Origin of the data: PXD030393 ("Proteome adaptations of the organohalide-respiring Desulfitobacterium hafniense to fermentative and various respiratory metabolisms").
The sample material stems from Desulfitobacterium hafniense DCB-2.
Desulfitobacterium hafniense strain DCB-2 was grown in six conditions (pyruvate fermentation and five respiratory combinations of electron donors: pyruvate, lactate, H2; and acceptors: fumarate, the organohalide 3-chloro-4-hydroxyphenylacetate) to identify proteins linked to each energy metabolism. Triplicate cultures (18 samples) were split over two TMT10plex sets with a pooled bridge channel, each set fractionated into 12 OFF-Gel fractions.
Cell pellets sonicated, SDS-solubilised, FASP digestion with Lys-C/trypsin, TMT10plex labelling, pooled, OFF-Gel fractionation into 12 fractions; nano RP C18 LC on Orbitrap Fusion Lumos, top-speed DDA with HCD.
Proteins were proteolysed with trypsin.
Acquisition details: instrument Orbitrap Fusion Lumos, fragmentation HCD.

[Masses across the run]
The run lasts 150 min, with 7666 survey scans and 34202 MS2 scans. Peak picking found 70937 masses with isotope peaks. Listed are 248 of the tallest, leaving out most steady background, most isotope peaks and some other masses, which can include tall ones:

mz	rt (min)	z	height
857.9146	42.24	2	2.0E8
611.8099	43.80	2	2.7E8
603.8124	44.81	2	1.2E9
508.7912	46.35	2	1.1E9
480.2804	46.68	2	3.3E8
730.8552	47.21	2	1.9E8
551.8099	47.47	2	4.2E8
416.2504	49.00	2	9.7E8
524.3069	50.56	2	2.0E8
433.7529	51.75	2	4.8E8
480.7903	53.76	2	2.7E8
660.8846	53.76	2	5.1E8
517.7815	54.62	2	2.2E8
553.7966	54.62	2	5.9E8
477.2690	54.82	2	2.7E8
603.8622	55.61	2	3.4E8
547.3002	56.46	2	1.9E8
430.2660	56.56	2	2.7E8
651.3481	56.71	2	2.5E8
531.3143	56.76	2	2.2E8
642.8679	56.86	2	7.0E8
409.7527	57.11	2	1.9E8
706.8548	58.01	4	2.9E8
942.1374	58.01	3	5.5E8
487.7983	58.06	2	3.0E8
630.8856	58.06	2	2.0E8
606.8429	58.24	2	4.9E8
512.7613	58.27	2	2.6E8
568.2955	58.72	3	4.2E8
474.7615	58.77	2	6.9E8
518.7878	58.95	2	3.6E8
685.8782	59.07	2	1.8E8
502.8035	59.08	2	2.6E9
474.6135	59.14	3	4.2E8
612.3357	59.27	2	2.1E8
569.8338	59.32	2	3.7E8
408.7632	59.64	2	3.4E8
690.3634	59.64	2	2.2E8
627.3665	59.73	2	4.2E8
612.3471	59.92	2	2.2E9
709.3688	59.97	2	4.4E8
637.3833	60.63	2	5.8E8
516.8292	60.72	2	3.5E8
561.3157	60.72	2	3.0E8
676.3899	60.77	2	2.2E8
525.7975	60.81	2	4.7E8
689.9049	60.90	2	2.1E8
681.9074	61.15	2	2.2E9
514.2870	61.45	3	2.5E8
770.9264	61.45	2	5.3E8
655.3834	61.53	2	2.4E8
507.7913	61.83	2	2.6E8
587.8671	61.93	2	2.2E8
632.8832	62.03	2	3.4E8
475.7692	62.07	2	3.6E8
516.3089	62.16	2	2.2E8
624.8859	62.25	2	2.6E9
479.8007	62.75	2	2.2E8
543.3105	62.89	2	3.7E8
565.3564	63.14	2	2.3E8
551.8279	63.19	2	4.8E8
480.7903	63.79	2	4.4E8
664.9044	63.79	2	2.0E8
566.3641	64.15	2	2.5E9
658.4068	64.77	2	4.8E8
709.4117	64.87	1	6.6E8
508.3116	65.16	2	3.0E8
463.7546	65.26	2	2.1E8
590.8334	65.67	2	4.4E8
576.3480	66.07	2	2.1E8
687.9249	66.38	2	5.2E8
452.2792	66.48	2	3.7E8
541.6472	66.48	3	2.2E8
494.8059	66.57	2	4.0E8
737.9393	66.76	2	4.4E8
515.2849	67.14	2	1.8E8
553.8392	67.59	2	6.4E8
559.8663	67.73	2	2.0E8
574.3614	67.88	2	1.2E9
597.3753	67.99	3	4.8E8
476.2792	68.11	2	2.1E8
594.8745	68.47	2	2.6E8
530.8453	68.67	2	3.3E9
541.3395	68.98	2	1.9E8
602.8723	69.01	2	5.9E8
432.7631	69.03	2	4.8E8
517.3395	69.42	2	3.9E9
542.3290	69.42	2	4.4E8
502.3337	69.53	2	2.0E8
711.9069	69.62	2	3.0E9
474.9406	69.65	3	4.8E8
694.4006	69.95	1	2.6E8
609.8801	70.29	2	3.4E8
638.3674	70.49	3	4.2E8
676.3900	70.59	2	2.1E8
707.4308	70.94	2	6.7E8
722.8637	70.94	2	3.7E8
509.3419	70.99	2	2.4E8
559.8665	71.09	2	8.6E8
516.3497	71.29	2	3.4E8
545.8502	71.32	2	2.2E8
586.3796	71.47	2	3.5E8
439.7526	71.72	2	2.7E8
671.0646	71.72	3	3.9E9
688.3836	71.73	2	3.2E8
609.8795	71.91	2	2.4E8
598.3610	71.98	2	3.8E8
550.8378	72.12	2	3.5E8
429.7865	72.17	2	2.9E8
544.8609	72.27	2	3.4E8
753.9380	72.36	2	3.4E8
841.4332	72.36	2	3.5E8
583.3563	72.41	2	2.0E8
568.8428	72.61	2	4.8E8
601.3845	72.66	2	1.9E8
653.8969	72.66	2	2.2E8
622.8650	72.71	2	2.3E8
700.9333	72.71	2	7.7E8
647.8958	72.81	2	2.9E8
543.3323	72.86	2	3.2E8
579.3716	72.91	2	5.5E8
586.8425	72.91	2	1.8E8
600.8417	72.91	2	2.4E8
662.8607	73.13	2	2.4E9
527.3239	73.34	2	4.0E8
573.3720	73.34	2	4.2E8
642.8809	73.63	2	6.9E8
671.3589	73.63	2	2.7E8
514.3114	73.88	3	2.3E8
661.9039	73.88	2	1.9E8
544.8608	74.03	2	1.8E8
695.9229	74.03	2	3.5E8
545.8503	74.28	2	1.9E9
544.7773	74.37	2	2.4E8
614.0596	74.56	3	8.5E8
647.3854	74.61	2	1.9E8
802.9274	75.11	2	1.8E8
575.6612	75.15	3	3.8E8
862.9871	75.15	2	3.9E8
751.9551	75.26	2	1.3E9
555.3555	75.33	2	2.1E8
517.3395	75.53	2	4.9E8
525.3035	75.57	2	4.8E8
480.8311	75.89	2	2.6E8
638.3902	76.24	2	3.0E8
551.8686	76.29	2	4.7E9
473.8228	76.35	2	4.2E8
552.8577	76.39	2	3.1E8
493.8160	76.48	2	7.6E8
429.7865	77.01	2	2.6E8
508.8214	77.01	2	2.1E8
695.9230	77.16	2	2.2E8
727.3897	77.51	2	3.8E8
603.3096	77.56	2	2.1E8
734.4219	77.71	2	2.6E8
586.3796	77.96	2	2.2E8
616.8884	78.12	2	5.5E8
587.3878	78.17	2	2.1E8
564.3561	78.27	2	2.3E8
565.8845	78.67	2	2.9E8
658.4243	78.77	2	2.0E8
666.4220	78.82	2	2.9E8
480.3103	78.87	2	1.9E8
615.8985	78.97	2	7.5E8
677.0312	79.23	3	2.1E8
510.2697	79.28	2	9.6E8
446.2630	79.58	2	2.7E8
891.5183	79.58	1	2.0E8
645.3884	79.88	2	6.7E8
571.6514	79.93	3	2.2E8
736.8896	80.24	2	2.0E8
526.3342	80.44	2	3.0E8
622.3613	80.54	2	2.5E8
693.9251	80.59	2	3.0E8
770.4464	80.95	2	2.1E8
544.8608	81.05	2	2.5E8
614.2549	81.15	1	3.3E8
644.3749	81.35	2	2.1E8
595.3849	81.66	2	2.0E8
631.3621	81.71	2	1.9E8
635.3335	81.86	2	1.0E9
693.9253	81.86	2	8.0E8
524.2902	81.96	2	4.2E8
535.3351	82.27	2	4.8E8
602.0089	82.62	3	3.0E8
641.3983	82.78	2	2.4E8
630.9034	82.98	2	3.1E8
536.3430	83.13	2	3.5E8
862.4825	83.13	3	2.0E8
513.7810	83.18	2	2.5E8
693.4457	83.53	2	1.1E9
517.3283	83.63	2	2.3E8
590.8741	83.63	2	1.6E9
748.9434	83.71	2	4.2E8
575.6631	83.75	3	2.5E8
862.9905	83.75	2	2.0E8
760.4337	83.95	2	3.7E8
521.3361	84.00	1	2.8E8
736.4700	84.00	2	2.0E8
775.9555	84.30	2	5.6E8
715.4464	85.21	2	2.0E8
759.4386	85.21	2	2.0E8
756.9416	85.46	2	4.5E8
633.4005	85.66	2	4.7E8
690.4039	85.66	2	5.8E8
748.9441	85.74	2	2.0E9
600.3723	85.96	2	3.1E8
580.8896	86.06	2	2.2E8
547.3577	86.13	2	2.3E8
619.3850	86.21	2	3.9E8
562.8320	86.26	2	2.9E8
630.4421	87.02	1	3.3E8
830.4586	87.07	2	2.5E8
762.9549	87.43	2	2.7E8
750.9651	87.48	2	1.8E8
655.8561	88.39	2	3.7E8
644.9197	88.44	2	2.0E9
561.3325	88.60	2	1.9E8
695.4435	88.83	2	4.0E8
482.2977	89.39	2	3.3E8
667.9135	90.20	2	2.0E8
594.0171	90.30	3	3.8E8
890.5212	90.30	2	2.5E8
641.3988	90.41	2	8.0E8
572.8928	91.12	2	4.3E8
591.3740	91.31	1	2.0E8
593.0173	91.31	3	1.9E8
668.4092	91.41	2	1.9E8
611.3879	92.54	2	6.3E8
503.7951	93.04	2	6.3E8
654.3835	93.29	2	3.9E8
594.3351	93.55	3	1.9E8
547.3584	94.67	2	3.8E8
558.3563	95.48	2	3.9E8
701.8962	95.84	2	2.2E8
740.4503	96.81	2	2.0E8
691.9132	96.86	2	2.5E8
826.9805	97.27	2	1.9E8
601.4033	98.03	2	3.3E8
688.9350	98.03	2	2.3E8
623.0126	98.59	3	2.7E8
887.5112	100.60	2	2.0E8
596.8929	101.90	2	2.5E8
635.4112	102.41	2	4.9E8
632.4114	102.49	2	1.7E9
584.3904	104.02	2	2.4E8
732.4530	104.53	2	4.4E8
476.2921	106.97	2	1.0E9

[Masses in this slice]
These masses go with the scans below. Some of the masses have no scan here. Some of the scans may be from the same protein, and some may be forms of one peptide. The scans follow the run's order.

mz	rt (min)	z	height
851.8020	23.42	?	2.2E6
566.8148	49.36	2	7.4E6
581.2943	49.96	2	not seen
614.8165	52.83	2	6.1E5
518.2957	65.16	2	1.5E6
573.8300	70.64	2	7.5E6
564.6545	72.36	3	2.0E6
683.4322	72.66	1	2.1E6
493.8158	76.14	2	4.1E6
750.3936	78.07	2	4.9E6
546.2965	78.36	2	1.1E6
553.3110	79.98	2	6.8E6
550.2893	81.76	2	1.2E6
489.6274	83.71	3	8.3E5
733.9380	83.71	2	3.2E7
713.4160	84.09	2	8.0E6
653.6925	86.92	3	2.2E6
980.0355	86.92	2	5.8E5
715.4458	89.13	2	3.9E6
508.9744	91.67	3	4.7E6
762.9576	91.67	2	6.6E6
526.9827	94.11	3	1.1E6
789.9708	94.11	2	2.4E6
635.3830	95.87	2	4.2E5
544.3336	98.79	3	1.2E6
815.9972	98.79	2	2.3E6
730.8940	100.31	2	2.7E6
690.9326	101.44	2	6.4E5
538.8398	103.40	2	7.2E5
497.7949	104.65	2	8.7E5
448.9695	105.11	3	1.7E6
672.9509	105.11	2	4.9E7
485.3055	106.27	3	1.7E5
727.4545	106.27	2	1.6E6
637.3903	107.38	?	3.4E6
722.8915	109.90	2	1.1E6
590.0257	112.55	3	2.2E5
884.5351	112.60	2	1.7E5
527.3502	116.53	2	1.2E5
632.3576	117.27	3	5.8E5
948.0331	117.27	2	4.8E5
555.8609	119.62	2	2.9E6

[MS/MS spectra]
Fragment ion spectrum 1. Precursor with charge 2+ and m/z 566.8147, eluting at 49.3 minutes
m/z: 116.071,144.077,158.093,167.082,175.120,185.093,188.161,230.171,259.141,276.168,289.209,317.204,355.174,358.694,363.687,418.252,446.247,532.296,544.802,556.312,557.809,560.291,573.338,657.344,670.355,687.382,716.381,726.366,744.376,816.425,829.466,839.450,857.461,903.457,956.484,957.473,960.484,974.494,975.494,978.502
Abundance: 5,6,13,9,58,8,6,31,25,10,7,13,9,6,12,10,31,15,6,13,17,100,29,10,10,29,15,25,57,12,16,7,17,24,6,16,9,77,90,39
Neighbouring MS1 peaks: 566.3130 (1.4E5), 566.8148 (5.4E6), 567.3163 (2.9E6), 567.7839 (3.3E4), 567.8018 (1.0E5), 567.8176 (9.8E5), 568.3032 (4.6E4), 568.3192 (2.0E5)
Proposed sequence: [+229.1629]-SENPSITR - firm
From: ATP-dependent Clp protease ATP-binding subunit ClpX (clpX, B8FVI0)
Peak identities: 175.120 -> y1, 276.168 -> y2, 573.338 -> y5, 687.382 -> y6, 816.425 -> y7, 317.204 -> b1, 446.247 -> b2, 560.291 -> b3, 657.344 -> b4, 744.376 -> b5, 857.461 -> b6, 158.093 -> y1-NH3, 259.141 -> y2-NH3, 556.312 -> y5-NH3, 670.355 -> y6-NH3, 726.366 -> b5-H2O, 839.450 -> b6-H2O, 289.209 -> a1, 418.252 -> a2, 532.296 -> a3, 716.381 -> a5, 829.466 -> a6, 557.809 -> parent-H2O^2, 167.082 -> internal PS-H2O, 185.093 -> internal PS, 230.171 -> whole tag

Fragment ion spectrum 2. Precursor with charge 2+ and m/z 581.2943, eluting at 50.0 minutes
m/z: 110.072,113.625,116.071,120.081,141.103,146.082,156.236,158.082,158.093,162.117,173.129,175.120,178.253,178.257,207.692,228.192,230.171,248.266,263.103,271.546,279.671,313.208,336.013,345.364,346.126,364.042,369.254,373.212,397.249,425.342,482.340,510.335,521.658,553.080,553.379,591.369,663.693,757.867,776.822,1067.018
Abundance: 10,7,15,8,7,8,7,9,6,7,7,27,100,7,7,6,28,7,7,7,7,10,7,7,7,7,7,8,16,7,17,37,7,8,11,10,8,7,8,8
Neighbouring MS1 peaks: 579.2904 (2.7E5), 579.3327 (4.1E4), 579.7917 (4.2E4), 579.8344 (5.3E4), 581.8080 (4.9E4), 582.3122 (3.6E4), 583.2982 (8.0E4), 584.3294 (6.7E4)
Proposed sequence: unknown

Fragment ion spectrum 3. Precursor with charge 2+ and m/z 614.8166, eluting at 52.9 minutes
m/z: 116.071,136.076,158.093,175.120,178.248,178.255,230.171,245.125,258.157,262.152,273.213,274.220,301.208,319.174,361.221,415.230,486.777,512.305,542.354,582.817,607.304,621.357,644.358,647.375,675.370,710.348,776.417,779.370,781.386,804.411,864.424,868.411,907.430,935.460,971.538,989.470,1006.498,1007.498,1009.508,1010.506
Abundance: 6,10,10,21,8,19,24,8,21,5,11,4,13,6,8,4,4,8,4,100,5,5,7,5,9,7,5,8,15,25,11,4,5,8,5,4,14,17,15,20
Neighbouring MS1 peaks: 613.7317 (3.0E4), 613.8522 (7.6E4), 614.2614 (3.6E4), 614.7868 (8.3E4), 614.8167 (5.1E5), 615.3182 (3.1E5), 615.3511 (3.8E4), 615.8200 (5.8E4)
Proposed sequence: [+229.1629]-AM[+15.9949]AGYEVSR - firm
From: Arginine--tRNA ligase (argS, B8FZ89)
Peak identities: 175.120 -> y1, 262.152 -> y2, 361.221 -> y3, 710.348 -> y6, 781.386 -> y7, 301.208 -> b1, 868.411 -> b6, 158.093 -> y1-NH3, 245.125 -> y2-NH3, 864.424 -> y8-CH4SO, 512.305 -> b4-CH4SO, 675.370 -> b5-CH4SO, 804.411 -> b6-CH4SO, 273.213 -> a1, 582.817 -> parent-CH4SO^2, 136.076 -> Y immonium, 230.171 -> whole tag

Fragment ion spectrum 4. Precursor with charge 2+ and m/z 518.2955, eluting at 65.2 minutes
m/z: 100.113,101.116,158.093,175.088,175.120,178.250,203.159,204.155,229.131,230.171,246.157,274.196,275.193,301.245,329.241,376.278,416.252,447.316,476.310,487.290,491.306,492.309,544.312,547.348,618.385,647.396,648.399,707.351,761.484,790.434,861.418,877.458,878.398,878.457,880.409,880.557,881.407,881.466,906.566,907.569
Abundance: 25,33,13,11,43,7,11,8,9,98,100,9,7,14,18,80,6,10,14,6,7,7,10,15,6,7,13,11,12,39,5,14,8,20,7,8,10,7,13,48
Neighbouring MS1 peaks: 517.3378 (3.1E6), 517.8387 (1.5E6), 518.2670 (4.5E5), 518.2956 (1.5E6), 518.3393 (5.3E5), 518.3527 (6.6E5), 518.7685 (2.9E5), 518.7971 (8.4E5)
Proposed sequence: [+229.1629]-VFAAGDAR - firm
From: Glutamate synthase, NADH/NADPH, small subunit (Dhaf_0947, B8FYC3)
Peak identities: 175.120 -> y1, 246.157 -> y2, 707.351 -> y7, 329.241 -> b1, 476.310 -> b2, 547.348 -> b3, 618.385 -> b4, 790.434 -> b6, 158.093 -> y1-NH3, 229.131 -> y2-NH3, 301.245 -> a1, 230.171 -> whole tag

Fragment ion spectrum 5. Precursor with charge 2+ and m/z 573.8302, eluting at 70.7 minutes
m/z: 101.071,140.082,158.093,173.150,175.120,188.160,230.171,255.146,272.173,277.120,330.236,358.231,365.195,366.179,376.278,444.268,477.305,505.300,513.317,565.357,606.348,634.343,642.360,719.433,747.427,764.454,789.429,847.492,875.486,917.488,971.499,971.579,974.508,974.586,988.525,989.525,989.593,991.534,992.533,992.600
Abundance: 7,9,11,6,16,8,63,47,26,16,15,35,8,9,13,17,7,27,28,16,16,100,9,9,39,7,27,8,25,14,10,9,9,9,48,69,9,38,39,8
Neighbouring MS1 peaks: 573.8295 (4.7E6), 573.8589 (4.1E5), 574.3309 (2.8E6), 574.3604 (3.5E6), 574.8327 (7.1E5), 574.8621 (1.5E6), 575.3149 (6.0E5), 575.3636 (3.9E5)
Proposed sequence: [+229.1629]-QFEIQPR - firm
From: HTH OST-type domain-containing protein (Dhaf_2652, B8FW66)
Peak identities: 175.120 -> y1, 272.173 -> y2, 513.317 -> y4, 642.360 -> y5, 789.429 -> y6, 358.231 -> b1, 505.300 -> b2, 634.343 -> b3, 747.427 -> b4, 875.486 -> b5, 158.093 -> y1-NH3, 255.146 -> y2-NH3, 330.236 -> a1, 477.305 -> a2, 606.348 -> a3, 719.433 -> a4, 847.492 -> a5, 277.120 -> internal FE, 101.071 -> Q immonium, 230.171 -> whole tag

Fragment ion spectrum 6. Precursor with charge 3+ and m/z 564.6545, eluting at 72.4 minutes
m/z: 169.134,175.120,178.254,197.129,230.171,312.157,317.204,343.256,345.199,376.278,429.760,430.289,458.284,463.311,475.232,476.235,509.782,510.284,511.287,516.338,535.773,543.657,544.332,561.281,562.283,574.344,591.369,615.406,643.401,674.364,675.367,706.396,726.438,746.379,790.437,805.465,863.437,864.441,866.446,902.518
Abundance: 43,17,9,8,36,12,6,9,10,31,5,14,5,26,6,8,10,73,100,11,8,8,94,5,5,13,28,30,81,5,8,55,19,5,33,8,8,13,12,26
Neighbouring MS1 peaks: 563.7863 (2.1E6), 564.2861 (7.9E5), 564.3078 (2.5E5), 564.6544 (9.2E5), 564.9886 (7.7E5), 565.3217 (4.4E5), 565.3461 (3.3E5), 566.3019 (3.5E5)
Proposed sequence: [+229.1629]-LSNVM[+15.9949]PVDQSK[+229.1629] - firm
From: Hydrogen:quinone oxidoreductase (Dhaf_2742, B8FWF6)
Peak identities: 376.278 -> y1, 463.311 -> y2, 591.369 -> y3, 706.396 -> y4, 805.465 -> y5, 902.518 -> y6, 343.256 -> b1, 430.289 -> b2, 544.332 -> b3, 643.401 -> b4, 790.437 -> b5, 574.344 -> y3-NH3, 726.438 -> b5-CH4SO, 516.338 -> a3, 615.406 -> a4, 169.134 -> internal PV-CO, 197.129 -> internal PV, 312.157 -> internal PVD, 230.171 -> whole tag

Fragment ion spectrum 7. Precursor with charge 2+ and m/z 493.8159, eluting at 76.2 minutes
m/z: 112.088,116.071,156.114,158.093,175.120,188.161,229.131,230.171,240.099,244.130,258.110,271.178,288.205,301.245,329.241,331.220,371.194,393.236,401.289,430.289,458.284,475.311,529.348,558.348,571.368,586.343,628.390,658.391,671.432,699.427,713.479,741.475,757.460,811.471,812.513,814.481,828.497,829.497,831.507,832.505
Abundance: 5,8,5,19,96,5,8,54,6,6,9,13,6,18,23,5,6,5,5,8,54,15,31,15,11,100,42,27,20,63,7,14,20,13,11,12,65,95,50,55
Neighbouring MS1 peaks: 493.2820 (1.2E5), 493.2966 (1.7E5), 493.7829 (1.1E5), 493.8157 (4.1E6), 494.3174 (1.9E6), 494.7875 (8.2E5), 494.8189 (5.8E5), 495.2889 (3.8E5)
Proposed sequence: [+229.1629]-VELGIAR - good
From: Type II secretion system protein (Dhaf_3554, B8FQB1)
Peak identities: 175.120 -> y1, 529.348 -> y5, 658.391 -> y6, 329.241 -> b1, 458.284 -> b2, 571.368 -> b3, 628.390 -> b4, 741.475 -> b5, 812.513 -> b6, 158.093 -> y1-NH3, 229.131 -> y2-NH3, 301.245 -> a1, 430.289 -> a2, 713.479 -> a5, 112.088 -> R-NH3 immonium, 230.171 -> whole tag

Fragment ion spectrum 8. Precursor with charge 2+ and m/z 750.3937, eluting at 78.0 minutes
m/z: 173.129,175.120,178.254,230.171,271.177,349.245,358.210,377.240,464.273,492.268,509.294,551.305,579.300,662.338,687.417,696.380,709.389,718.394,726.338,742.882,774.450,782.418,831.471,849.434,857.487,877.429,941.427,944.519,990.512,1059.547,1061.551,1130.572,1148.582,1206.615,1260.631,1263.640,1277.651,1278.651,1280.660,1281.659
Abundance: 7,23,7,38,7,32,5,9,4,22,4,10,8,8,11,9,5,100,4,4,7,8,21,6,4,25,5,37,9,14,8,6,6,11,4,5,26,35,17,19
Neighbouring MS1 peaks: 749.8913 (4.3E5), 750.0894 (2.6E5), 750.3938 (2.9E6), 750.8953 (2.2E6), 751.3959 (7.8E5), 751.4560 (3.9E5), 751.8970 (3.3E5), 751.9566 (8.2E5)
Proposed sequence: [+229.1629]-FDSM[+15.9949]SQIASIR - firm
From: Oligoendopeptidase, M3 family (Dhaf_2943, B8FYP3)
Peak identities: 175.120 -> y1, 687.417 -> y6, 774.450 -> y7, 377.240 -> b1, 492.268 -> b2, 579.300 -> b3, 726.338 -> b4, 941.427 -> b6, 271.177 -> y2-NH3, 358.210 -> y3-NH3, 857.487 -> y8-CH4SO, 944.519 -> y9-CH4SO, 990.512 -> y9-H2O, 1059.547 -> y10-CH4SO, 662.338 -> b4-CH4SO, 877.429 -> b6-CH4SO, 1061.551 -> b8-CH4SO, 1148.582 -> b9-CH4SO, 349.245 -> a1, 464.273 -> a2, 551.305 -> a3, 718.394 -> parent-CH4SO^2, 230.171 -> whole tag

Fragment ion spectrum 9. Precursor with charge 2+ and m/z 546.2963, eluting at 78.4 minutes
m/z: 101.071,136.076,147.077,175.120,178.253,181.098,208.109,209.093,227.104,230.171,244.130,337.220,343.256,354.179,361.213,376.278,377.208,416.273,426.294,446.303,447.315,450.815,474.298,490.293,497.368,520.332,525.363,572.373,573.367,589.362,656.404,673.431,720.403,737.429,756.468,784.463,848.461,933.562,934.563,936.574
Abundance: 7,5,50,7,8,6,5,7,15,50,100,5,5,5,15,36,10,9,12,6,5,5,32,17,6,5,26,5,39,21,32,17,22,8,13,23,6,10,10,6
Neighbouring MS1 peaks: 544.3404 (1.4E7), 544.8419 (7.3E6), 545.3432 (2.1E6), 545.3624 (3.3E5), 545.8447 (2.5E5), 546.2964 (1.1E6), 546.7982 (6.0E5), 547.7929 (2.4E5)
Proposed sequence: [+229.1629]-MLVM[+15.9949]QPQ - good; alternatively [+229.1629]-M[+15.9949]LVMQPQ - speculative
Localization is not certain.
From: Hydrogen:quinone oxidoreductase (Dhaf_2742, B8FWF6)
Peak identities for the leading candidate: 147.077 -> y1, 244.130 -> y2, 361.213 -> b1, 474.298 -> b2, 573.367 -> b3, 720.403 -> b4, 848.461 -> b5, 227.104 -> y2-NH3, 354.179 -> y3-H2O, 656.404 -> b4-CH4SO, 784.463 -> b5-CH4SO, 446.303 -> a2, 101.071 -> Q immonium, 230.171 -> whole tag

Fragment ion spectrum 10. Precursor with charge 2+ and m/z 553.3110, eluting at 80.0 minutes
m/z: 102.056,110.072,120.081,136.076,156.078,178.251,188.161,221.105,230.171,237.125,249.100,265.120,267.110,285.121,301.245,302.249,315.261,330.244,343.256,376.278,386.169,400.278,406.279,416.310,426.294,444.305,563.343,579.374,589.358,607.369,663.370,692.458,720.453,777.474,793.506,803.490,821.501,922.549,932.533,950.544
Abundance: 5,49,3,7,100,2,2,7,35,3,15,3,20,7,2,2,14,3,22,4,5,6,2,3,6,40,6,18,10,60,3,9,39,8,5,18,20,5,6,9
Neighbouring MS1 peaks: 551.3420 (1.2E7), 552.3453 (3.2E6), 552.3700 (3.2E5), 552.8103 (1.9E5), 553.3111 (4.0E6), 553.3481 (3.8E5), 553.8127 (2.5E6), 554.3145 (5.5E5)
Proposed sequence: [+229.1629]-ITYLTEH - firm
From: Small ribosomal subunit protein uS15 (rpsO, Q24UJ1)
Peak identities: 156.078 -> y1, 285.121 -> y2, 386.169 -> y3, 343.256 -> b1, 444.305 -> b2, 607.369 -> b3, 720.453 -> b4, 821.501 -> b5, 950.544 -> b6, 267.110 -> y2-H2O, 426.294 -> b2-H2O, 589.358 -> b3-H2O, 803.490 -> b5-H2O, 932.533 -> b6-H2O, 315.261 -> a1, 416.310 -> a2, 579.374 -> a3, 692.458 -> a4, 793.506 -> a5, 922.549 -> a6, 237.125 -> internal TY-CO, 265.120 -> internal TY, 102.056 -> E immonium, 110.072 -> H immonium, 136.076 -> Y immonium, 230.171 -> whole tag

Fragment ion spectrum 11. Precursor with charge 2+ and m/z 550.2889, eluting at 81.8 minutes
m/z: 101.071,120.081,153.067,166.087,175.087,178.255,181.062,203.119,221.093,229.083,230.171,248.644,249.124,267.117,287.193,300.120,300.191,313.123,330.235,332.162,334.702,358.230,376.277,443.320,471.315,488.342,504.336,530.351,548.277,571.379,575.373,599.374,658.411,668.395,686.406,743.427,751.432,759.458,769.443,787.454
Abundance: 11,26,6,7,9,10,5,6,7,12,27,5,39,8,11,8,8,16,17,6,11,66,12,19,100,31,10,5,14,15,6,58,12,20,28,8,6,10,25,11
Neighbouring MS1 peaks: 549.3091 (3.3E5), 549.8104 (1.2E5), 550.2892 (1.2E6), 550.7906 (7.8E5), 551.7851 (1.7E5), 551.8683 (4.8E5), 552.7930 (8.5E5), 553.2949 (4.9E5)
Proposed sequence: [+229.1629]-GALQSTM[+15.9949]F - firm
From: ATP synthase subunit c (atpE, B8FZ39)
Peak identities: 166.087 -> y1, 313.123 -> y2, 287.193 -> b1, 358.230 -> b2, 471.315 -> b3, 599.374 -> b4, 686.406 -> b5, 787.454 -> b6, 249.124 -> y2-CH4SO, 668.395 -> b5-H2O, 769.443 -> b6-H2O, 330.235 -> a2, 443.320 -> a3, 571.379 -> a4, 658.411 -> a5, 759.458 -> a6, 101.071 -> Q immonium, 120.081 -> F immonium, 230.171 -> whole tag

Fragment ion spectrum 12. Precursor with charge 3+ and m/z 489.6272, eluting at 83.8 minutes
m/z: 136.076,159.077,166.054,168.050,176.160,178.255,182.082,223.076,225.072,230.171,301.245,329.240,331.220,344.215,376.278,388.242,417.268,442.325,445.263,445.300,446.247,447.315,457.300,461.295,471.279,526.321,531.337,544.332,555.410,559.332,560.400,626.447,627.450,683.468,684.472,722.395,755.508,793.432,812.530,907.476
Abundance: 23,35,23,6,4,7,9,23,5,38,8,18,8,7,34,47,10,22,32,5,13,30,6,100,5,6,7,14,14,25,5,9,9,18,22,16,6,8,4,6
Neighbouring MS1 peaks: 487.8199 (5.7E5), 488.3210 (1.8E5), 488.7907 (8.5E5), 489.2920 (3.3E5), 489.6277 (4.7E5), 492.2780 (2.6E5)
Proposed sequence: [+229.1629]-DTIYANLAK[+229.1629] - firm
From: Arginine--tRNA ligase (argS, B8FZ89)
Peak identities: 376.278 -> y1, 447.315 -> y2, 560.400 -> y3, 446.247 -> b2, 559.332 -> b3, 722.395 -> b4, 793.432 -> b5, 907.476 -> b6, 531.337 -> a3, 136.076 -> Y immonium, 230.171 -> whole tag

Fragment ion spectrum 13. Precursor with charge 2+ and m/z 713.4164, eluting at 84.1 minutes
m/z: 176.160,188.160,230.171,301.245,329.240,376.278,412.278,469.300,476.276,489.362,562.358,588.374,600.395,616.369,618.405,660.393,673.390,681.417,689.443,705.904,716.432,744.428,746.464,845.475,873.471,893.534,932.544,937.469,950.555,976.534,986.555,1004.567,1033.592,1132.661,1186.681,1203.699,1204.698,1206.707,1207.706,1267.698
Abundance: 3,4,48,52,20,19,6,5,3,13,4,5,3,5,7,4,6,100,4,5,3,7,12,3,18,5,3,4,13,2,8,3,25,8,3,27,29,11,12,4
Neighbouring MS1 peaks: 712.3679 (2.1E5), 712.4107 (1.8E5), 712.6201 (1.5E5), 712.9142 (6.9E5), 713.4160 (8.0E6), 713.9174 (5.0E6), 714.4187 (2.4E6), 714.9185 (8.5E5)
Proposed sequence: [+229.1629]-VM[+15.9949]GFGAEIK[+229.1629] - firm
From: ATP-dependent Clp protease ATP-binding subunit ClpX (clpX, B8FVI0)
Peak identities: 376.278 -> y1, 489.362 -> y2, 618.405 -> y3, 689.443 -> y4, 746.464 -> y5, 893.534 -> y6, 950.555 -> y7, 329.240 -> b1, 476.276 -> b2, 937.469 -> b7, 600.395 -> y3-H2O, 932.544 -> y7-H2O, 1033.592 -> y8-CH4SO, 412.278 -> b2-CH4SO, 469.300 -> b3-CH4SO, 616.369 -> b4-CH4SO, 673.390 -> b5-CH4SO, 744.428 -> b6-CH4SO, 873.471 -> b7-CH4SO, 986.555 -> b8-CH4SO, 301.245 -> a1, 681.417 -> parent-CH4SO^2, 230.171 -> whole tag

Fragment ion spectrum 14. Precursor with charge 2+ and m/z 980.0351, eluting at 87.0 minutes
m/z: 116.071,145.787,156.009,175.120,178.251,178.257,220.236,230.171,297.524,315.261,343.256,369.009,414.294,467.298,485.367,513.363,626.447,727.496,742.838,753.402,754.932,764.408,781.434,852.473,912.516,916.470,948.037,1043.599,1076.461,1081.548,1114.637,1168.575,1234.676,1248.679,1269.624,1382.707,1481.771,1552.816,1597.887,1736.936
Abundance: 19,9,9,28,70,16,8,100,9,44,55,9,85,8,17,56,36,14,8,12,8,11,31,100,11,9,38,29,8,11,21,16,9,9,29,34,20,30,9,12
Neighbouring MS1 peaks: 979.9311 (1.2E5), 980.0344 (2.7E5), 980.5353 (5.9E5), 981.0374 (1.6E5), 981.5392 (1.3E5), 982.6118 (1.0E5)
Proposed sequence: [+229.1629]-IAVLTSGGDAPGM[+15.9949]NAAIR - good
From: ATP-dependent 6-phosphofructokinase (pfkA, B8FYU5)
Peak identities: 175.120 -> y1, 916.470 -> y9, 343.256 -> b1, 414.294 -> b2, 513.363 -> b3, 626.447 -> b4, 727.496 -> b5, 1043.599 -> b9, 1114.637 -> b10, 781.434 -> y8-CH4SO, 852.473 -> y9-CH4SO, 1081.548 -> y12-CH4SO, 1168.575 -> y13-CH4SO, 1269.624 -> y14-CH4SO, 1382.707 -> y15-CH4SO, 1481.771 -> y16-CH4SO, 1552.816 -> y17-CH4SO, 315.261 -> a1, 485.367 -> a3, 948.037 -> parent-CH4SO^2, 230.171 -> whole tag

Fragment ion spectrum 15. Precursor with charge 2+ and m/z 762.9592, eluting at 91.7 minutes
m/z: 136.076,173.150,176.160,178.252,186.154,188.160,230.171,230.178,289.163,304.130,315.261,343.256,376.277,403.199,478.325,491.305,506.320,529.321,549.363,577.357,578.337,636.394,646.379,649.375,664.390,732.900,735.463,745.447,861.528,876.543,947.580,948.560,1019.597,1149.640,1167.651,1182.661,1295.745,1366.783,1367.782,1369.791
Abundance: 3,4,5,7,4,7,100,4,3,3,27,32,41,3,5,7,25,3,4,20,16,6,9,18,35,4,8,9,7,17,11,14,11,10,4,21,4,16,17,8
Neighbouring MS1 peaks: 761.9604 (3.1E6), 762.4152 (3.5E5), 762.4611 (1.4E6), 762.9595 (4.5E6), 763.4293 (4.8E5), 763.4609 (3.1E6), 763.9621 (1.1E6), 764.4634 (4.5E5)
Proposed sequence: [+229.1629]-IYASVLASDK[+229.1629] - firm
From: Cysteine-rich domain-containing protein (Dhaf_2911, B8FYL1)
Peak identities: 376.277 -> y1, 491.305 -> y2, 578.337 -> y3, 649.375 -> y4, 861.528 -> y6, 948.560 -> y7, 1019.597 -> y8, 1182.661 -> y9, 343.256 -> b1, 506.320 -> b2, 577.357 -> b3, 664.390 -> b4, 876.543 -> b6, 947.580 -> b7, 1149.640 -> b9, 646.379 -> b4-H2O, 745.447 -> b5-H2O, 315.261 -> a1, 478.325 -> a2, 549.363 -> a3, 636.394 -> a4, 136.076 -> Y immonium, 230.171 -> whole tag

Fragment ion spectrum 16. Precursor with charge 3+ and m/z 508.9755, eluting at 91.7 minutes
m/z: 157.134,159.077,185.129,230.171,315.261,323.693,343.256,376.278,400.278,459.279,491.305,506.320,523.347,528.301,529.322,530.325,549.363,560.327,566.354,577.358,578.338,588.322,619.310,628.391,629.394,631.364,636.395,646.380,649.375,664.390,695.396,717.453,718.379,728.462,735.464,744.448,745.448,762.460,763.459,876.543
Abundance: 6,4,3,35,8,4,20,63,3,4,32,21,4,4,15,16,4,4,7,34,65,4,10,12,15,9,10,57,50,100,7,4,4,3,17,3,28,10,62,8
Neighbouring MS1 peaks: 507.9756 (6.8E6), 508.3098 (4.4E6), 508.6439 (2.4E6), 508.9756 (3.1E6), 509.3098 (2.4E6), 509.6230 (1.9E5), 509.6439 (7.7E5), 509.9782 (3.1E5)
The same neutral mass as scan 15, in a different charge state and at about the same time. Recurring here: that scan's b2, b3, b4, b6, y1, y2, y3 and y4.
Proposed sequence: [+229.1629]-IYASVLASDK[+229.1629] - firm
From: Cysteine-rich domain-containing protein (Dhaf_2911, B8FYL1)
Peak identities: 376.278 -> y1, 491.305 -> y2, 578.338 -> y3, 649.375 -> y4, 762.460 -> y5, 343.256 -> b1, 506.320 -> b2, 577.358 -> b3, 664.390 -> b4, 763.459 -> b5, 876.543 -> b6, 560.327 -> y3-H2O, 631.364 -> y4-H2O, 744.448 -> y5-H2O, 646.380 -> b4-H2O, 745.448 -> b5-H2O, 315.261 -> a1, 549.363 -> a3, 636.395 -> a4, 735.464 -> a5, 157.134 -> internal LA-CO, 159.077 -> internal AS, 185.129 -> internal LA, 230.171 -> whole tag

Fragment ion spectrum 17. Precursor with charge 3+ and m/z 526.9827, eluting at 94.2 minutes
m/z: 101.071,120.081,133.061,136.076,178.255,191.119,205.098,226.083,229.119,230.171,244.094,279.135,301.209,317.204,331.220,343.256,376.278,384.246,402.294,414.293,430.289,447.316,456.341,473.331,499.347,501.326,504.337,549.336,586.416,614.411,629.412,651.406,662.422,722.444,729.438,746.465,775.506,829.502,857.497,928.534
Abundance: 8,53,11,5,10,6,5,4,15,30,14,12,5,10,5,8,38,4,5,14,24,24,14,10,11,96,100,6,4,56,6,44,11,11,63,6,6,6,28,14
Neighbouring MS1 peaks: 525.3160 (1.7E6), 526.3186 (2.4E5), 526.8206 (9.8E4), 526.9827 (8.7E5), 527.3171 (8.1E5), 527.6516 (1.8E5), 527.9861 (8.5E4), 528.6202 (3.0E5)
Proposed sequence: [+229.1629]-SLALDQAFGAK[+229.1629] - firm
From: Hydrogen:quinone oxidoreductase (Dhaf_2742, B8FWF6)
Peak identities: 376.278 -> y1, 447.316 -> y2, 504.337 -> y3, 651.406 -> y4, 722.444 -> y5, 317.204 -> b1, 430.289 -> b2, 501.326 -> b3, 614.411 -> b4, 729.438 -> b5, 857.497 -> b6, 928.534 -> b7, 402.294 -> a2, 473.331 -> a3, 586.416 -> a4, 829.502 -> a6, 205.098 -> internal FG, 229.119 -> internal LD, 244.094 -> internal DQ, 101.071 -> Q immonium, 120.081 -> F immonium, 230.171 -> whole tag

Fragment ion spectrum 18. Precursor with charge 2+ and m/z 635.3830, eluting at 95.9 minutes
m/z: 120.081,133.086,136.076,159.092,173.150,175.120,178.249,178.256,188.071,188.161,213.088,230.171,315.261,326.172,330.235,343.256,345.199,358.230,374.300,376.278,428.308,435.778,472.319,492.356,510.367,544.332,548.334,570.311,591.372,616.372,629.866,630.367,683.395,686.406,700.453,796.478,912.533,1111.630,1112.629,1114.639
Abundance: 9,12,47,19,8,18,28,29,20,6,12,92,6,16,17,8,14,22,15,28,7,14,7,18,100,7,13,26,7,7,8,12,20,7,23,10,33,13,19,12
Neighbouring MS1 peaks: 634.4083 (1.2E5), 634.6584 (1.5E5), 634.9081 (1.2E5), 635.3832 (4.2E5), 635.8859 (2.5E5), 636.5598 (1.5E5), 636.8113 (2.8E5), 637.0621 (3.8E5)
Proposed sequence: [+229.1629]-QPDIIWIR - good
From: UPF0102 protein Dhaf_3740 (Dhaf_3740, B8FRJ6) (or a close relative)
Peak identities: 175.120 -> y1, 700.453 -> y5, 912.533 -> y7, 358.230 -> b1, 570.311 -> b3, 683.395 -> b4, 796.478 -> b5, 330.235 -> a1, 326.172 -> internal PDI, 159.092 -> W immonium, 230.171 -> whole tag

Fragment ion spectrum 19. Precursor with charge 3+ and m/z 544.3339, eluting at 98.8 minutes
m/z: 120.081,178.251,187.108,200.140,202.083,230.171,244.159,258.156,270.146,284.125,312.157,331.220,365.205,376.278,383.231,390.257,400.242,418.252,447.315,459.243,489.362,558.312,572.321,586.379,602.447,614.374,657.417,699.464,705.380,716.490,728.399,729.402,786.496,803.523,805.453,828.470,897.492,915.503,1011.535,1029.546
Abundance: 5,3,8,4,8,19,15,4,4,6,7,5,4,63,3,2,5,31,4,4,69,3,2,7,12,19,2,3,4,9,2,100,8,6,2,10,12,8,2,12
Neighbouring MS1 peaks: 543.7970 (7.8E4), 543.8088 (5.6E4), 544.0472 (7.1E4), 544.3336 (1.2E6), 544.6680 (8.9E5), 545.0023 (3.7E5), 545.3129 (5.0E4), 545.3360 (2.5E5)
Proposed sequence: [+229.1629]-TSPVDVSNLLK[+229.1629] - firm
From: 3'-5' exonuclease DinG (dinG, B8FZZ1)
Peak identities: 376.278 -> y1, 489.362 -> y2, 602.447 -> y3, 716.490 -> y4, 803.523 -> y5, 331.220 -> b1, 418.252 -> b2, 614.374 -> b4, 729.402 -> b5, 828.470 -> b6, 915.503 -> b7, 1029.546 -> b8, 699.464 -> y4-NH3, 786.496 -> y5-NH3, 400.242 -> b2-H2O, 897.492 -> b7-H2O, 1011.535 -> b8-H2O, 390.257 -> a2, 586.379 -> a4, 187.108 -> internal VS, 202.083 -> internal SN, 312.157 -> internal PVD, 230.171 -> whole tag

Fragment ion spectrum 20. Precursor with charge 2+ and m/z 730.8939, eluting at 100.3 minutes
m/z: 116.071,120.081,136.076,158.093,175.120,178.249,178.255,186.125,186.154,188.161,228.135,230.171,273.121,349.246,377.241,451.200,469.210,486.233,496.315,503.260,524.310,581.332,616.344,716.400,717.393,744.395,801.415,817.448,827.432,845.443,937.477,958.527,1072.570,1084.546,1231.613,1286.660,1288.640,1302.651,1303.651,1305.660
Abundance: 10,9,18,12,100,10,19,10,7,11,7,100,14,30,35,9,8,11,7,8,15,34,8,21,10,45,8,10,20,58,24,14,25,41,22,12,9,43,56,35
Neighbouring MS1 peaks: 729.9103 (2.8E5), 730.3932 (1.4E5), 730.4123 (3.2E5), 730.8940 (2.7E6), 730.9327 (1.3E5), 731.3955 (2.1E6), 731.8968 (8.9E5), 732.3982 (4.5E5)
Proposed sequence: [+229.1629]-FFGYTINVDR - firm
From: Stage 0 sporulation protein A homolog (Dhaf_3481, B8FQ38)
Peak identities: 175.120 -> y1, 503.260 -> y4, 616.344 -> y5, 717.393 -> y6, 937.477 -> y8, 1084.546 -> y9, 377.241 -> b1, 524.310 -> b2, 581.332 -> b3, 744.395 -> b4, 845.443 -> b5, 958.527 -> b6, 1072.570 -> b7, 1286.660 -> b9, 158.093 -> y1-NH3, 273.121 -> y2-NH3, 486.233 -> y4-NH3, 827.432 -> b5-H2O, 349.246 -> a1, 496.315 -> a2, 716.400 -> a4, 817.448 -> a5, 228.135 -> internal IN, 469.210 -> internal FGYT, 120.081 -> F immonium, 136.076 -> Y immonium, 230.171 -> whole tag

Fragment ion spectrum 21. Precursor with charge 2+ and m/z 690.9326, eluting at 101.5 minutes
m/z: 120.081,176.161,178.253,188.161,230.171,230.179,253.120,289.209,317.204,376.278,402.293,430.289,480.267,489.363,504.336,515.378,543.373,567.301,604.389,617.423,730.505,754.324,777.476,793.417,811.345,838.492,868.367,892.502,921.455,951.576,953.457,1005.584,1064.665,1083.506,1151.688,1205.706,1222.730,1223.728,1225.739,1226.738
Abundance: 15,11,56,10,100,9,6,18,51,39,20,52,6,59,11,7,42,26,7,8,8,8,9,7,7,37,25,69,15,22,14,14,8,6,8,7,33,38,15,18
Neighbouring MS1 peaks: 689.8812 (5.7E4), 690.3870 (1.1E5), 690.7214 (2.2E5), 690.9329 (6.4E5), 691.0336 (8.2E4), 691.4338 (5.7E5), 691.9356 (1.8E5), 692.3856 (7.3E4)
Proposed sequence: [+229.1629]-SLLFSDIK[+229.1629] - tentative; alternatively [+229.1629]-SLIFSDLK[+229.1629] - tentative
These differ only by I and L, which have the same mass.
From: 3'-5' exonuclease DinG (dinG, B8FZZ1)
Peak identities for the leading candidate: 376.278 -> y1, 489.363 -> y2, 604.389 -> y3, 838.492 -> y5, 951.576 -> y6, 1064.665 -> y7, 317.204 -> b1, 430.289 -> b2, 543.373 -> b3, 777.476 -> b5, 892.502 -> b6, 1005.584 -> b7, 289.209 -> a1, 402.293 -> a2, 515.378 -> a3, 120.081 -> F immonium, 230.171 -> whole tag

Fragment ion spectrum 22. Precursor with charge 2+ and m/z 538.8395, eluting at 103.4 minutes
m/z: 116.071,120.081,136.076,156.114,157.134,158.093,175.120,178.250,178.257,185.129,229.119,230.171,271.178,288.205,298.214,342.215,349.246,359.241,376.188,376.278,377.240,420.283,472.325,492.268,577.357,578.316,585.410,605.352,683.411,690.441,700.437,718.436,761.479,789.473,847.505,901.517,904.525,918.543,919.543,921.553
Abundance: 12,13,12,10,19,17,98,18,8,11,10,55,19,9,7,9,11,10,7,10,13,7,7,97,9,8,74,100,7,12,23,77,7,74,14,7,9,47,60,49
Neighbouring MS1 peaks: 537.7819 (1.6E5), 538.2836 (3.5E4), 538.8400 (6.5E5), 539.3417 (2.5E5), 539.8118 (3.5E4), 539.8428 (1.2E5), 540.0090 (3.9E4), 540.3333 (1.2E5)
Proposed sequence: [+229.1629]-FDLIAIR - firm
From: UPF0102 protein Dhaf_3740 (Dhaf_3740, B8FRJ6) (or a close relative)
Peak identities: 175.120 -> y1, 288.205 -> y2, 359.241 -> y3, 472.325 -> y4, 585.410 -> y5, 700.437 -> y6, 377.240 -> b1, 492.268 -> b2, 605.352 -> b3, 718.436 -> b4, 789.473 -> b5, 158.093 -> y1-NH3, 271.178 -> y2-NH3, 342.215 -> y3-NH3, 683.411 -> y6-NH3, 349.246 -> a1, 577.357 -> a3, 690.441 -> a4, 761.479 -> a5, 157.134 -> internal IA-CO, 185.129 -> internal IA, 229.119 -> internal DL, 298.214 -> internal LIA, 120.081 -> F immonium, 230.171 -> whole tag

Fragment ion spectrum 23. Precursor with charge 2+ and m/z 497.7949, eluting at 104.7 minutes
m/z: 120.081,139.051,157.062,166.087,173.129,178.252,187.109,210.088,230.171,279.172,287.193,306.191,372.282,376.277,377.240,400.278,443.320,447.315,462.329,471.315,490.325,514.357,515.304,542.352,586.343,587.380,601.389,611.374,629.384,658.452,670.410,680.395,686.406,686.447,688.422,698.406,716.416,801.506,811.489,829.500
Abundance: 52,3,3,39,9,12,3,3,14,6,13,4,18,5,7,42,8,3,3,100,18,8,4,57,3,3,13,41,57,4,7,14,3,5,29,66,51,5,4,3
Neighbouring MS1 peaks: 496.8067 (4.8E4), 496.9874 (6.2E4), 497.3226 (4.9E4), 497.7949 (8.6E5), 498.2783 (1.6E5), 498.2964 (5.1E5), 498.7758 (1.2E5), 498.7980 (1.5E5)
Proposed sequence: [+229.1629]-GIAASSLF - firm
From: Carboxynorspermidine decarboxylase (Dhaf_1556, B8FP81)
Peak identities: 166.087 -> y1, 279.172 -> y2, 287.193 -> b1, 400.278 -> b2, 471.315 -> b3, 542.352 -> b4, 629.384 -> b5, 716.416 -> b6, 829.500 -> b7, 611.374 -> b5-H2O, 698.406 -> b6-H2O, 811.489 -> b7-H2O, 372.282 -> a2, 443.320 -> a3, 514.357 -> a4, 601.389 -> a5, 688.422 -> a6, 801.506 -> a7, 120.081 -> F immonium, 230.171 -> whole tag

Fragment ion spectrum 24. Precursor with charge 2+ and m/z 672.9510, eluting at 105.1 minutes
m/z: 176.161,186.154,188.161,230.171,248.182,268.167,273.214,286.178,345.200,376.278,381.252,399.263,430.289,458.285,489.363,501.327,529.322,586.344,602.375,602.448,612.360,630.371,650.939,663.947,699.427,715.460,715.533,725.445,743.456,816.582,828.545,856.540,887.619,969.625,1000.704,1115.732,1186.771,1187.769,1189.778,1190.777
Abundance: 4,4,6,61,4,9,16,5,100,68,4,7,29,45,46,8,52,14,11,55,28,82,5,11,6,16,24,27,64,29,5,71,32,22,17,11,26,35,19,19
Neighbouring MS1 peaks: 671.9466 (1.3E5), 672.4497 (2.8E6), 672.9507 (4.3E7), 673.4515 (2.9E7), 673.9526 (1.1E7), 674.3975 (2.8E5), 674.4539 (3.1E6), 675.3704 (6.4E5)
Proposed sequence: [+229.1629]-DIATILIK[+229.1629] - firm
From: Arginine--tRNA ligase (argS, B8FZ89)
Peak identities: 376.278 -> y1, 489.363 -> y2, 602.448 -> y3, 715.533 -> y4, 816.582 -> y5, 887.619 -> y6, 1000.704 -> y7, 345.200 -> b1, 458.285 -> b2, 529.322 -> b3, 630.371 -> b4, 743.456 -> b5, 856.540 -> b6, 969.625 -> b7, 612.360 -> b4-H2O, 725.445 -> b5-H2O, 430.289 -> a2, 501.327 -> a3, 602.375 -> a4, 715.460 -> a5, 828.545 -> a6, 663.947 -> parent-H2O^2, 268.167 -> internal IAT-H2O, 286.178 -> internal IAT, 399.263 -> internal IATI, 230.171 -> whole tag

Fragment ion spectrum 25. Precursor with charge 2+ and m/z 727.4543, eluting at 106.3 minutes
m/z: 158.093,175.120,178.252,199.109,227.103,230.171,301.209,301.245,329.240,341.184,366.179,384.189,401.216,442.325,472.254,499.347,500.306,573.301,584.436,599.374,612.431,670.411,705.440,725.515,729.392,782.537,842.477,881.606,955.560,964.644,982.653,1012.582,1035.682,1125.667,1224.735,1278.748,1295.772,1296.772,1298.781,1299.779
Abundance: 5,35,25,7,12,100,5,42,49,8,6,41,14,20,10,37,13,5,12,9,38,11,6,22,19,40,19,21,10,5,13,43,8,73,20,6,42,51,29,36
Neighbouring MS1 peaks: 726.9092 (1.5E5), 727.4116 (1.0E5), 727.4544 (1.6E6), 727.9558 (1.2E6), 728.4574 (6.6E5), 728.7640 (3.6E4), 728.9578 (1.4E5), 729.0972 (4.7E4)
Proposed sequence: [+229.1629]-VLGILGVTAPER - firm
From: Arginine--tRNA ligase (argS, B8FZ89)
Peak identities: 175.120 -> y1, 401.216 -> y3, 472.254 -> y4, 573.301 -> y5, 729.392 -> y7, 842.477 -> y8, 955.560 -> y9, 1012.582 -> y10, 1125.667 -> y11, 329.240 -> b1, 442.325 -> b2, 499.347 -> b3, 612.431 -> b4, 725.515 -> b5, 782.537 -> b6, 881.606 -> b7, 982.653 -> b8, 158.093 -> y1-NH3, 384.189 -> y3-NH3, 964.644 -> b8-H2O, 1035.682 -> b9-H2O, 301.245 -> a1, 584.436 -> a4, 199.109 -> internal PE-CO, 227.103 -> internal PE, 230.171 -> whole tag

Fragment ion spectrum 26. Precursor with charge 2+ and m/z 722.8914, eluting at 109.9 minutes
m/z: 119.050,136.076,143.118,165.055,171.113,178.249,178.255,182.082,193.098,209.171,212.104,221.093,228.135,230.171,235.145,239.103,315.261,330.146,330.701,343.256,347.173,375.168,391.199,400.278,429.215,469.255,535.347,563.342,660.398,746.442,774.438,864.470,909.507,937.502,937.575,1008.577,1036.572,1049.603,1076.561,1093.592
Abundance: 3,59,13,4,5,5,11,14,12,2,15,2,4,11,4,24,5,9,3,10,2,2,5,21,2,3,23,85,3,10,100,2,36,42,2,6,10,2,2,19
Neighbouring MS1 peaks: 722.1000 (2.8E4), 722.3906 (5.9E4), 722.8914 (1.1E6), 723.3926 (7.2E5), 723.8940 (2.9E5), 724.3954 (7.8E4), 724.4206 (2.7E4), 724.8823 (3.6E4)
Proposed sequence: [+229.1629]-LGYPNYVGLGY - firm
From: Oligoendopeptidase, M3 family (Dhaf_2943, B8FYP3)
Peak identities: 182.082 -> y1, 239.103 -> y2, 343.256 -> b1, 400.278 -> b2, 563.342 -> b3, 660.398 -> b4, 774.438 -> b5, 937.502 -> b6, 1036.572 -> b7, 1093.592 -> b8, 221.093 -> y2-H2O, 391.199 -> y4-H2O, 1076.561 -> b8-NH3, 315.261 -> a1, 535.347 -> a3, 746.442 -> a5, 909.507 -> a6, 1008.577 -> a7, 143.118 -> internal GL-CO, 171.113 -> internal GL, 212.104 -> internal PN, 228.135 -> internal GLG, 375.168 -> internal YPN, 136.076 -> Y immonium, 230.171 -> whole tag

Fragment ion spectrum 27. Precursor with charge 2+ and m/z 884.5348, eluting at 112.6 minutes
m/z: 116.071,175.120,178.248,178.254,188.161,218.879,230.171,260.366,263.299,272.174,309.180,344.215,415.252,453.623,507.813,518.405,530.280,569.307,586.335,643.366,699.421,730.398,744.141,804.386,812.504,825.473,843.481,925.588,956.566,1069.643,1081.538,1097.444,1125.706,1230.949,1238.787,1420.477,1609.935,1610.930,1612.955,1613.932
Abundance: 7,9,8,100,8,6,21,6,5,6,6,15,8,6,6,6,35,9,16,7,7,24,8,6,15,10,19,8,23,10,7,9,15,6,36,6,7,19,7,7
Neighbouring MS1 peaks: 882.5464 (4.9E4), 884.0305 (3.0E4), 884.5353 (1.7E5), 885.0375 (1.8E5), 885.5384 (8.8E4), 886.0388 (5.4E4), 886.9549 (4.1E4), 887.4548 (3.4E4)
Proposed sequence: [+229.1629]-NADLSIIILPGVGTR - firm
From: 4-hydroxy-2-oxovalerate aldolase (Dhaf_1245, B8G187)
Peak identities: 175.120 -> y1, 586.335 -> y6, 699.421 -> y7, 812.504 -> y8, 925.588 -> y9, 1125.706 -> y11, 1238.787 -> y12, 344.215 -> b1, 415.252 -> b2, 530.280 -> b3, 643.366 -> b4, 730.398 -> b5, 843.481 -> b6, 956.566 -> b7, 1069.643 -> b8, 569.307 -> y6-NH3, 825.473 -> b6-H2O, 230.171 -> whole tag

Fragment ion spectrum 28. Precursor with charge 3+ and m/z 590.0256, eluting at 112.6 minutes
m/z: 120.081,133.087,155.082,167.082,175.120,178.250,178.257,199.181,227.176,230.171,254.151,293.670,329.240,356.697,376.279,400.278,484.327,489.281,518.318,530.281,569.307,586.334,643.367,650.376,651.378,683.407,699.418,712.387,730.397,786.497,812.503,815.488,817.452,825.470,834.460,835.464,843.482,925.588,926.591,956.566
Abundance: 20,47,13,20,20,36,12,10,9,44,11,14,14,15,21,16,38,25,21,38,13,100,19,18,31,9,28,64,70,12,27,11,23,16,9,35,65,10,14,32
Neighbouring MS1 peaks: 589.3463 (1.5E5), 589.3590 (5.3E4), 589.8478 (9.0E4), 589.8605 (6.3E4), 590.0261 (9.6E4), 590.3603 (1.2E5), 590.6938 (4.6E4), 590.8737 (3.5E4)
The same neutral mass as scan 27, in a different charge state and at about the same time. Recurring here: scan 27's b5, b6, b7, y1, y6, y7, y8 and y9.
Proposed sequence: [+229.1629]-NADLSIIILPGVGTR - firm
From: 4-hydroxy-2-oxovalerate aldolase (Dhaf_1245, B8G187)
Peak identities: 175.120 -> y1, 489.281 -> y5, 586.334 -> y6, 293.670 -> y6^2, 699.418 -> y7, 812.503 -> y8, 925.588 -> y9, 530.281 -> b3, 643.367 -> b4, 730.397 -> b5, 843.482 -> b6, 956.566 -> b7, 569.307 -> y6-NH3, 712.387 -> b5-H2O, 825.470 -> b6-H2O, 815.488 -> a6, 155.082 -> internal PG, 199.181 -> internal II-CO, 227.176 -> internal II, 254.151 -> internal PGV, 230.171 -> whole tag

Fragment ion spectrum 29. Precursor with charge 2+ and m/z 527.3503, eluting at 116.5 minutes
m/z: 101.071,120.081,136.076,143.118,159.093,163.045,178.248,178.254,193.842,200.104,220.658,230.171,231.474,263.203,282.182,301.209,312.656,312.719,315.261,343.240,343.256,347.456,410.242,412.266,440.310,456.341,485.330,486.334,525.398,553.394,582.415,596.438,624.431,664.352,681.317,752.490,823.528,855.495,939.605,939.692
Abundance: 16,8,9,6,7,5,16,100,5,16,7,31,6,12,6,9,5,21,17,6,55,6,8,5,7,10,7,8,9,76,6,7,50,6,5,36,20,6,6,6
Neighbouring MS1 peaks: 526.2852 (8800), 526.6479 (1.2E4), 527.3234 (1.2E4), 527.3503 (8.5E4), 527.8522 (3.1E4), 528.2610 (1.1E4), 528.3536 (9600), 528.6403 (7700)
Proposed sequence: [+229.1629]-IPIAQAVL - firm
From: Replication-associated recombination protein A (Dhaf_3583, B8FQR3)
Peak identities: 343.256 -> b1, 440.310 -> b2, 553.394 -> b3, 624.431 -> b4, 752.490 -> b5, 823.528 -> b6, 315.261 -> a1, 525.398 -> a3, 596.438 -> a4, 200.104 -> internal AQ, 282.182 -> internal PIA, 410.242 -> internal PIAQ, 101.071 -> Q immonium, 230.171 -> whole tag

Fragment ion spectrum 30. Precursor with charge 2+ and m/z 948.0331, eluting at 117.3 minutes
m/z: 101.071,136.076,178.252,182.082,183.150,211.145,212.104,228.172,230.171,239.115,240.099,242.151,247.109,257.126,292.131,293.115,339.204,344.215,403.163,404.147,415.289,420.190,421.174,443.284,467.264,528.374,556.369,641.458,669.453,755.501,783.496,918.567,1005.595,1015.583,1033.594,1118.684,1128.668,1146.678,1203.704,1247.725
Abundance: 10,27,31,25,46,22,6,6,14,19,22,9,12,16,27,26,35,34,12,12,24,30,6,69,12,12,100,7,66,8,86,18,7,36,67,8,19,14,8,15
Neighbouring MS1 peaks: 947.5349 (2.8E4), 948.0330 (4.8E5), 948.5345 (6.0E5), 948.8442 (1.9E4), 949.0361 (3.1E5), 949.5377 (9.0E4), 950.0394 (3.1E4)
Proposed sequence: [+229.1629]-NVLLNYSITPIQQY - firm
From: HTH OST-type domain-containing protein (Dhaf_2652, B8FW66)
Peak identities: 182.082 -> y1, 344.215 -> b1, 443.284 -> b2, 556.369 -> b3, 669.453 -> b4, 783.496 -> b5, 1033.594 -> b7, 1146.678 -> b8, 1247.725 -> b9, 292.131 -> y2-H2O, 293.115 -> y2-NH3, 420.190 -> y3-H2O, 421.174 -> y3-NH3, 1015.583 -> b7-H2O, 1128.668 -> b8-H2O, 415.289 -> a2, 528.374 -> a3, 641.458 -> a4, 755.501 -> a5, 1005.595 -> a7, 1118.684 -> a8, 183.150 -> internal PI-CO, 211.145 -> internal PI, 242.151 -> internal IQ, 257.126 -> internal QQ, 339.204 -> internal PIQ, 467.264 -> internal PIQQ, 101.071 -> Q immonium, 136.076 -> Y immonium, 230.171 -> whole tag

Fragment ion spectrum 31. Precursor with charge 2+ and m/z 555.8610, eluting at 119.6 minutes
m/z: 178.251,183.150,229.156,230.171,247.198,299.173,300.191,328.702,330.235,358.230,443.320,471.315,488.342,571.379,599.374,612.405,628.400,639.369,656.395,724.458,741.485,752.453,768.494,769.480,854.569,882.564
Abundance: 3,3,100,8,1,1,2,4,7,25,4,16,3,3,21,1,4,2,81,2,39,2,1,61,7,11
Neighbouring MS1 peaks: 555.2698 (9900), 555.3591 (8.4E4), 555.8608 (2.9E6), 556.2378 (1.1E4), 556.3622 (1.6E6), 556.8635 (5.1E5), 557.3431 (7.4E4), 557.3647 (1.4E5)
Proposed sequence: [+229.1629]-QLQGLIPL - firm
From: Stage 0 sporulation protein A homolog (Dhaf_3481, B8FQ38)
Peak identities: 229.156 -> y2, 358.230 -> b1, 471.315 -> b2, 599.374 -> b3, 656.395 -> b4, 769.480 -> b5, 882.564 -> b6, 639.369 -> b4-NH3, 752.453 -> b5-NH3, 330.235 -> a1, 443.320 -> a2, 571.379 -> a3, 628.400 -> a4, 741.485 -> a5, 854.569 -> a6, 299.173 -> internal LQG, 230.171 -> whole tag

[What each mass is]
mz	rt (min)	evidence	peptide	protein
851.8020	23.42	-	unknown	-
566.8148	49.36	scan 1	[+229.1629]-SENPSITR	clpX
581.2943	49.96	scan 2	unknown	-
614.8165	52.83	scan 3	[+229.1629]-AM[+15.9949]AGYEVSR	argS
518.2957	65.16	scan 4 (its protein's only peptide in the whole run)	[+229.1629]-VFAAGDAR	Glutamate synthase, NADH/NADPH, small subunit (B8FYC3) (rests on one peptide)
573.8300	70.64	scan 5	[+229.1629]-QFEIQPR	HTH OST-type domain-containing protein (B8FW66)
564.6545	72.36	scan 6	[+229.1629]-LSNVM[+15.9949]PVDQSK[+229.1629]	Hydrogen:quinone oxidoreductase (B8FWF6)
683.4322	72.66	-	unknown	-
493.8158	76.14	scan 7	[+229.1629]-VELGIAR	Type II secretion system protein (B8FQB1)
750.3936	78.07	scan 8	[+229.1629]-FDSM[+15.9949]SQIASIR	Oligoendopeptidase, M3 family (B8FYP3)
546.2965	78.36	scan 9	[+229.1629]-MLVM[+15.9949]QPQ (site uncertain)	Hydrogen:quinone oxidoreductase (B8FWF6)
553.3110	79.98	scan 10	[+229.1629]-ITYLTEH	rpsO
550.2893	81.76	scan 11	[+229.1629]-GALQSTM[+15.9949]F	atpE
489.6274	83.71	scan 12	[+229.1629]-DTIYANLAK[+229.1629]	argS
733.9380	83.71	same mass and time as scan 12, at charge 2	[+229.1629]-DTIYANLAK[+229.1629]	argS
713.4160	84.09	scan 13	[+229.1629]-VM[+15.9949]GFGAEIK[+229.1629]	clpX
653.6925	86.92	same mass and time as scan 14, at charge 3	[+229.1629]-IAVLTSGGDAPGM[+15.9949]NAAIR	pfkA
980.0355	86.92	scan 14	[+229.1629]-IAVLTSGGDAPGM[+15.9949]NAAIR	pfkA
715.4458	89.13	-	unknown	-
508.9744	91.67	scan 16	[+229.1629]-IYASVLASDK[+229.1629]	Cysteine-rich domain-containing protein (B8FYL1)
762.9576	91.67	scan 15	[+229.1629]-IYASVLASDK[+229.1629]	Cysteine-rich domain-containing protein (B8FYL1)
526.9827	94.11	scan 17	[+229.1629]-SLALDQAFGAK[+229.1629]	Hydrogen:quinone oxidoreductase (B8FWF6)
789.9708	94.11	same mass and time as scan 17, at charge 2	[+229.1629]-SLALDQAFGAK[+229.1629]	Hydrogen:quinone oxidoreductase (B8FWF6)
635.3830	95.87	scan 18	[+229.1629]-QPDIIWIR	Dhaf_3740 (or a close relative)
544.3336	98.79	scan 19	[+229.1629]-TSPVDVSNLLK[+229.1629]	dinG
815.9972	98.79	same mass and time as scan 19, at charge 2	[+229.1629]-TSPVDVSNLLK[+229.1629]	dinG
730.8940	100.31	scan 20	[+229.1629]-FFGYTINVDR	Stage 0 sporulation protein A homolog (B8FQ38)
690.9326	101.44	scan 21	[+229.1629]-SLLFSDIK[+229.1629] (I or L uncertain)	dinG
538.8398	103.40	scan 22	[+229.1629]-FDLIAIR	Dhaf_3740 (or a close relative)
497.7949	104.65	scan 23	[+229.1629]-GIAASSLF	Carboxynorspermidine decarboxylase (B8FP81)
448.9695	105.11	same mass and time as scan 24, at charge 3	[+229.1629]-DIATILIK[+229.1629]	argS
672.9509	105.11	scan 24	[+229.1629]-DIATILIK[+229.1629]	argS
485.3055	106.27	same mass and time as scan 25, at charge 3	[+229.1629]-VLGILGVTAPER	argS
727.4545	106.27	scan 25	[+229.1629]-VLGILGVTAPER	argS
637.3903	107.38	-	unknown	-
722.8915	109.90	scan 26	[+229.1629]-LGYPNYVGLGY	Oligoendopeptidase, M3 family (B8FYP3)
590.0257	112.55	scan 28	[+229.1629]-NADLSIIILPGVGTR	Dhaf_1245
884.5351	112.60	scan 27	[+229.1629]-NADLSIIILPGVGTR	Dhaf_1245
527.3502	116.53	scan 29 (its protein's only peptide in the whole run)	[+229.1629]-IPIAQAVL	Replication-associated recombination protein A (B8FQR3) (rests on one peptide)
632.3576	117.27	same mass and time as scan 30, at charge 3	[+229.1629]-NVLLNYSITPIQQY	HTH OST-type domain-containing protein (B8FW66)
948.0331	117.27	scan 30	[+229.1629]-NVLLNYSITPIQQY	HTH OST-type domain-containing protein (B8FW66)
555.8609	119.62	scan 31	[+229.1629]-QLQGLIPL	Stage 0 sporulation protein A homolog (B8FQ38)

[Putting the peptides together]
- Scans 1 and 13: 2 peptides of ATP-dependent Clp protease ATP-binding subunit ClpX (clpX, B8FVI0). These scans cover residues 190-197 and 263-271 of its 421 residues.
- Scans 3, 12, 24 and 25: 4 peptides of Arginine--tRNA ligase (argS, B8FZ89). These scans cover residues 9-17, 67-74, 160-168 and 549-560 of its 561 residues.
- Scans 5 and 30: 2 peptides of HTH OST-type domain-containing protein (Dhaf_2652, B8FW66). These scans cover residues 53-66 and 228-234 of its 253 residues.
- Scans 6, 9 and 17: 3 peptides of Hydrogen:quinone oxidoreductase (Dhaf_2742, B8FWF6). These scans cover residues 72-82, 287-297 and 352-358 of its 518 residues.
- Scans 8 and 26: 2 peptides of Oligoendopeptidase, M3 family (Dhaf_2943, B8FYP3). These scans cover residues 50-60 and 210-220 of its 564 residues.
- Scans 18 and 22: 2 peptides of UPF0102 protein Dhaf_3740 (Dhaf_3740, B8FRJ6). These scans cover residues 98-104 and 112-119 of its 121 residues. Each could also come from a close relative.
- Scans 19 and 21: 2 peptides of 3'-5' exonuclease DinG (dinG, B8FZZ1). These scans cover residues 438-445 and 649-659 of its 929 residues.
- Scans 20 and 31: 2 peptides of Stage 0 sporulation protein A homolog (Dhaf_3481, B8FQ38). These scans cover residues 120-127 and 241-250 of its 272 residues.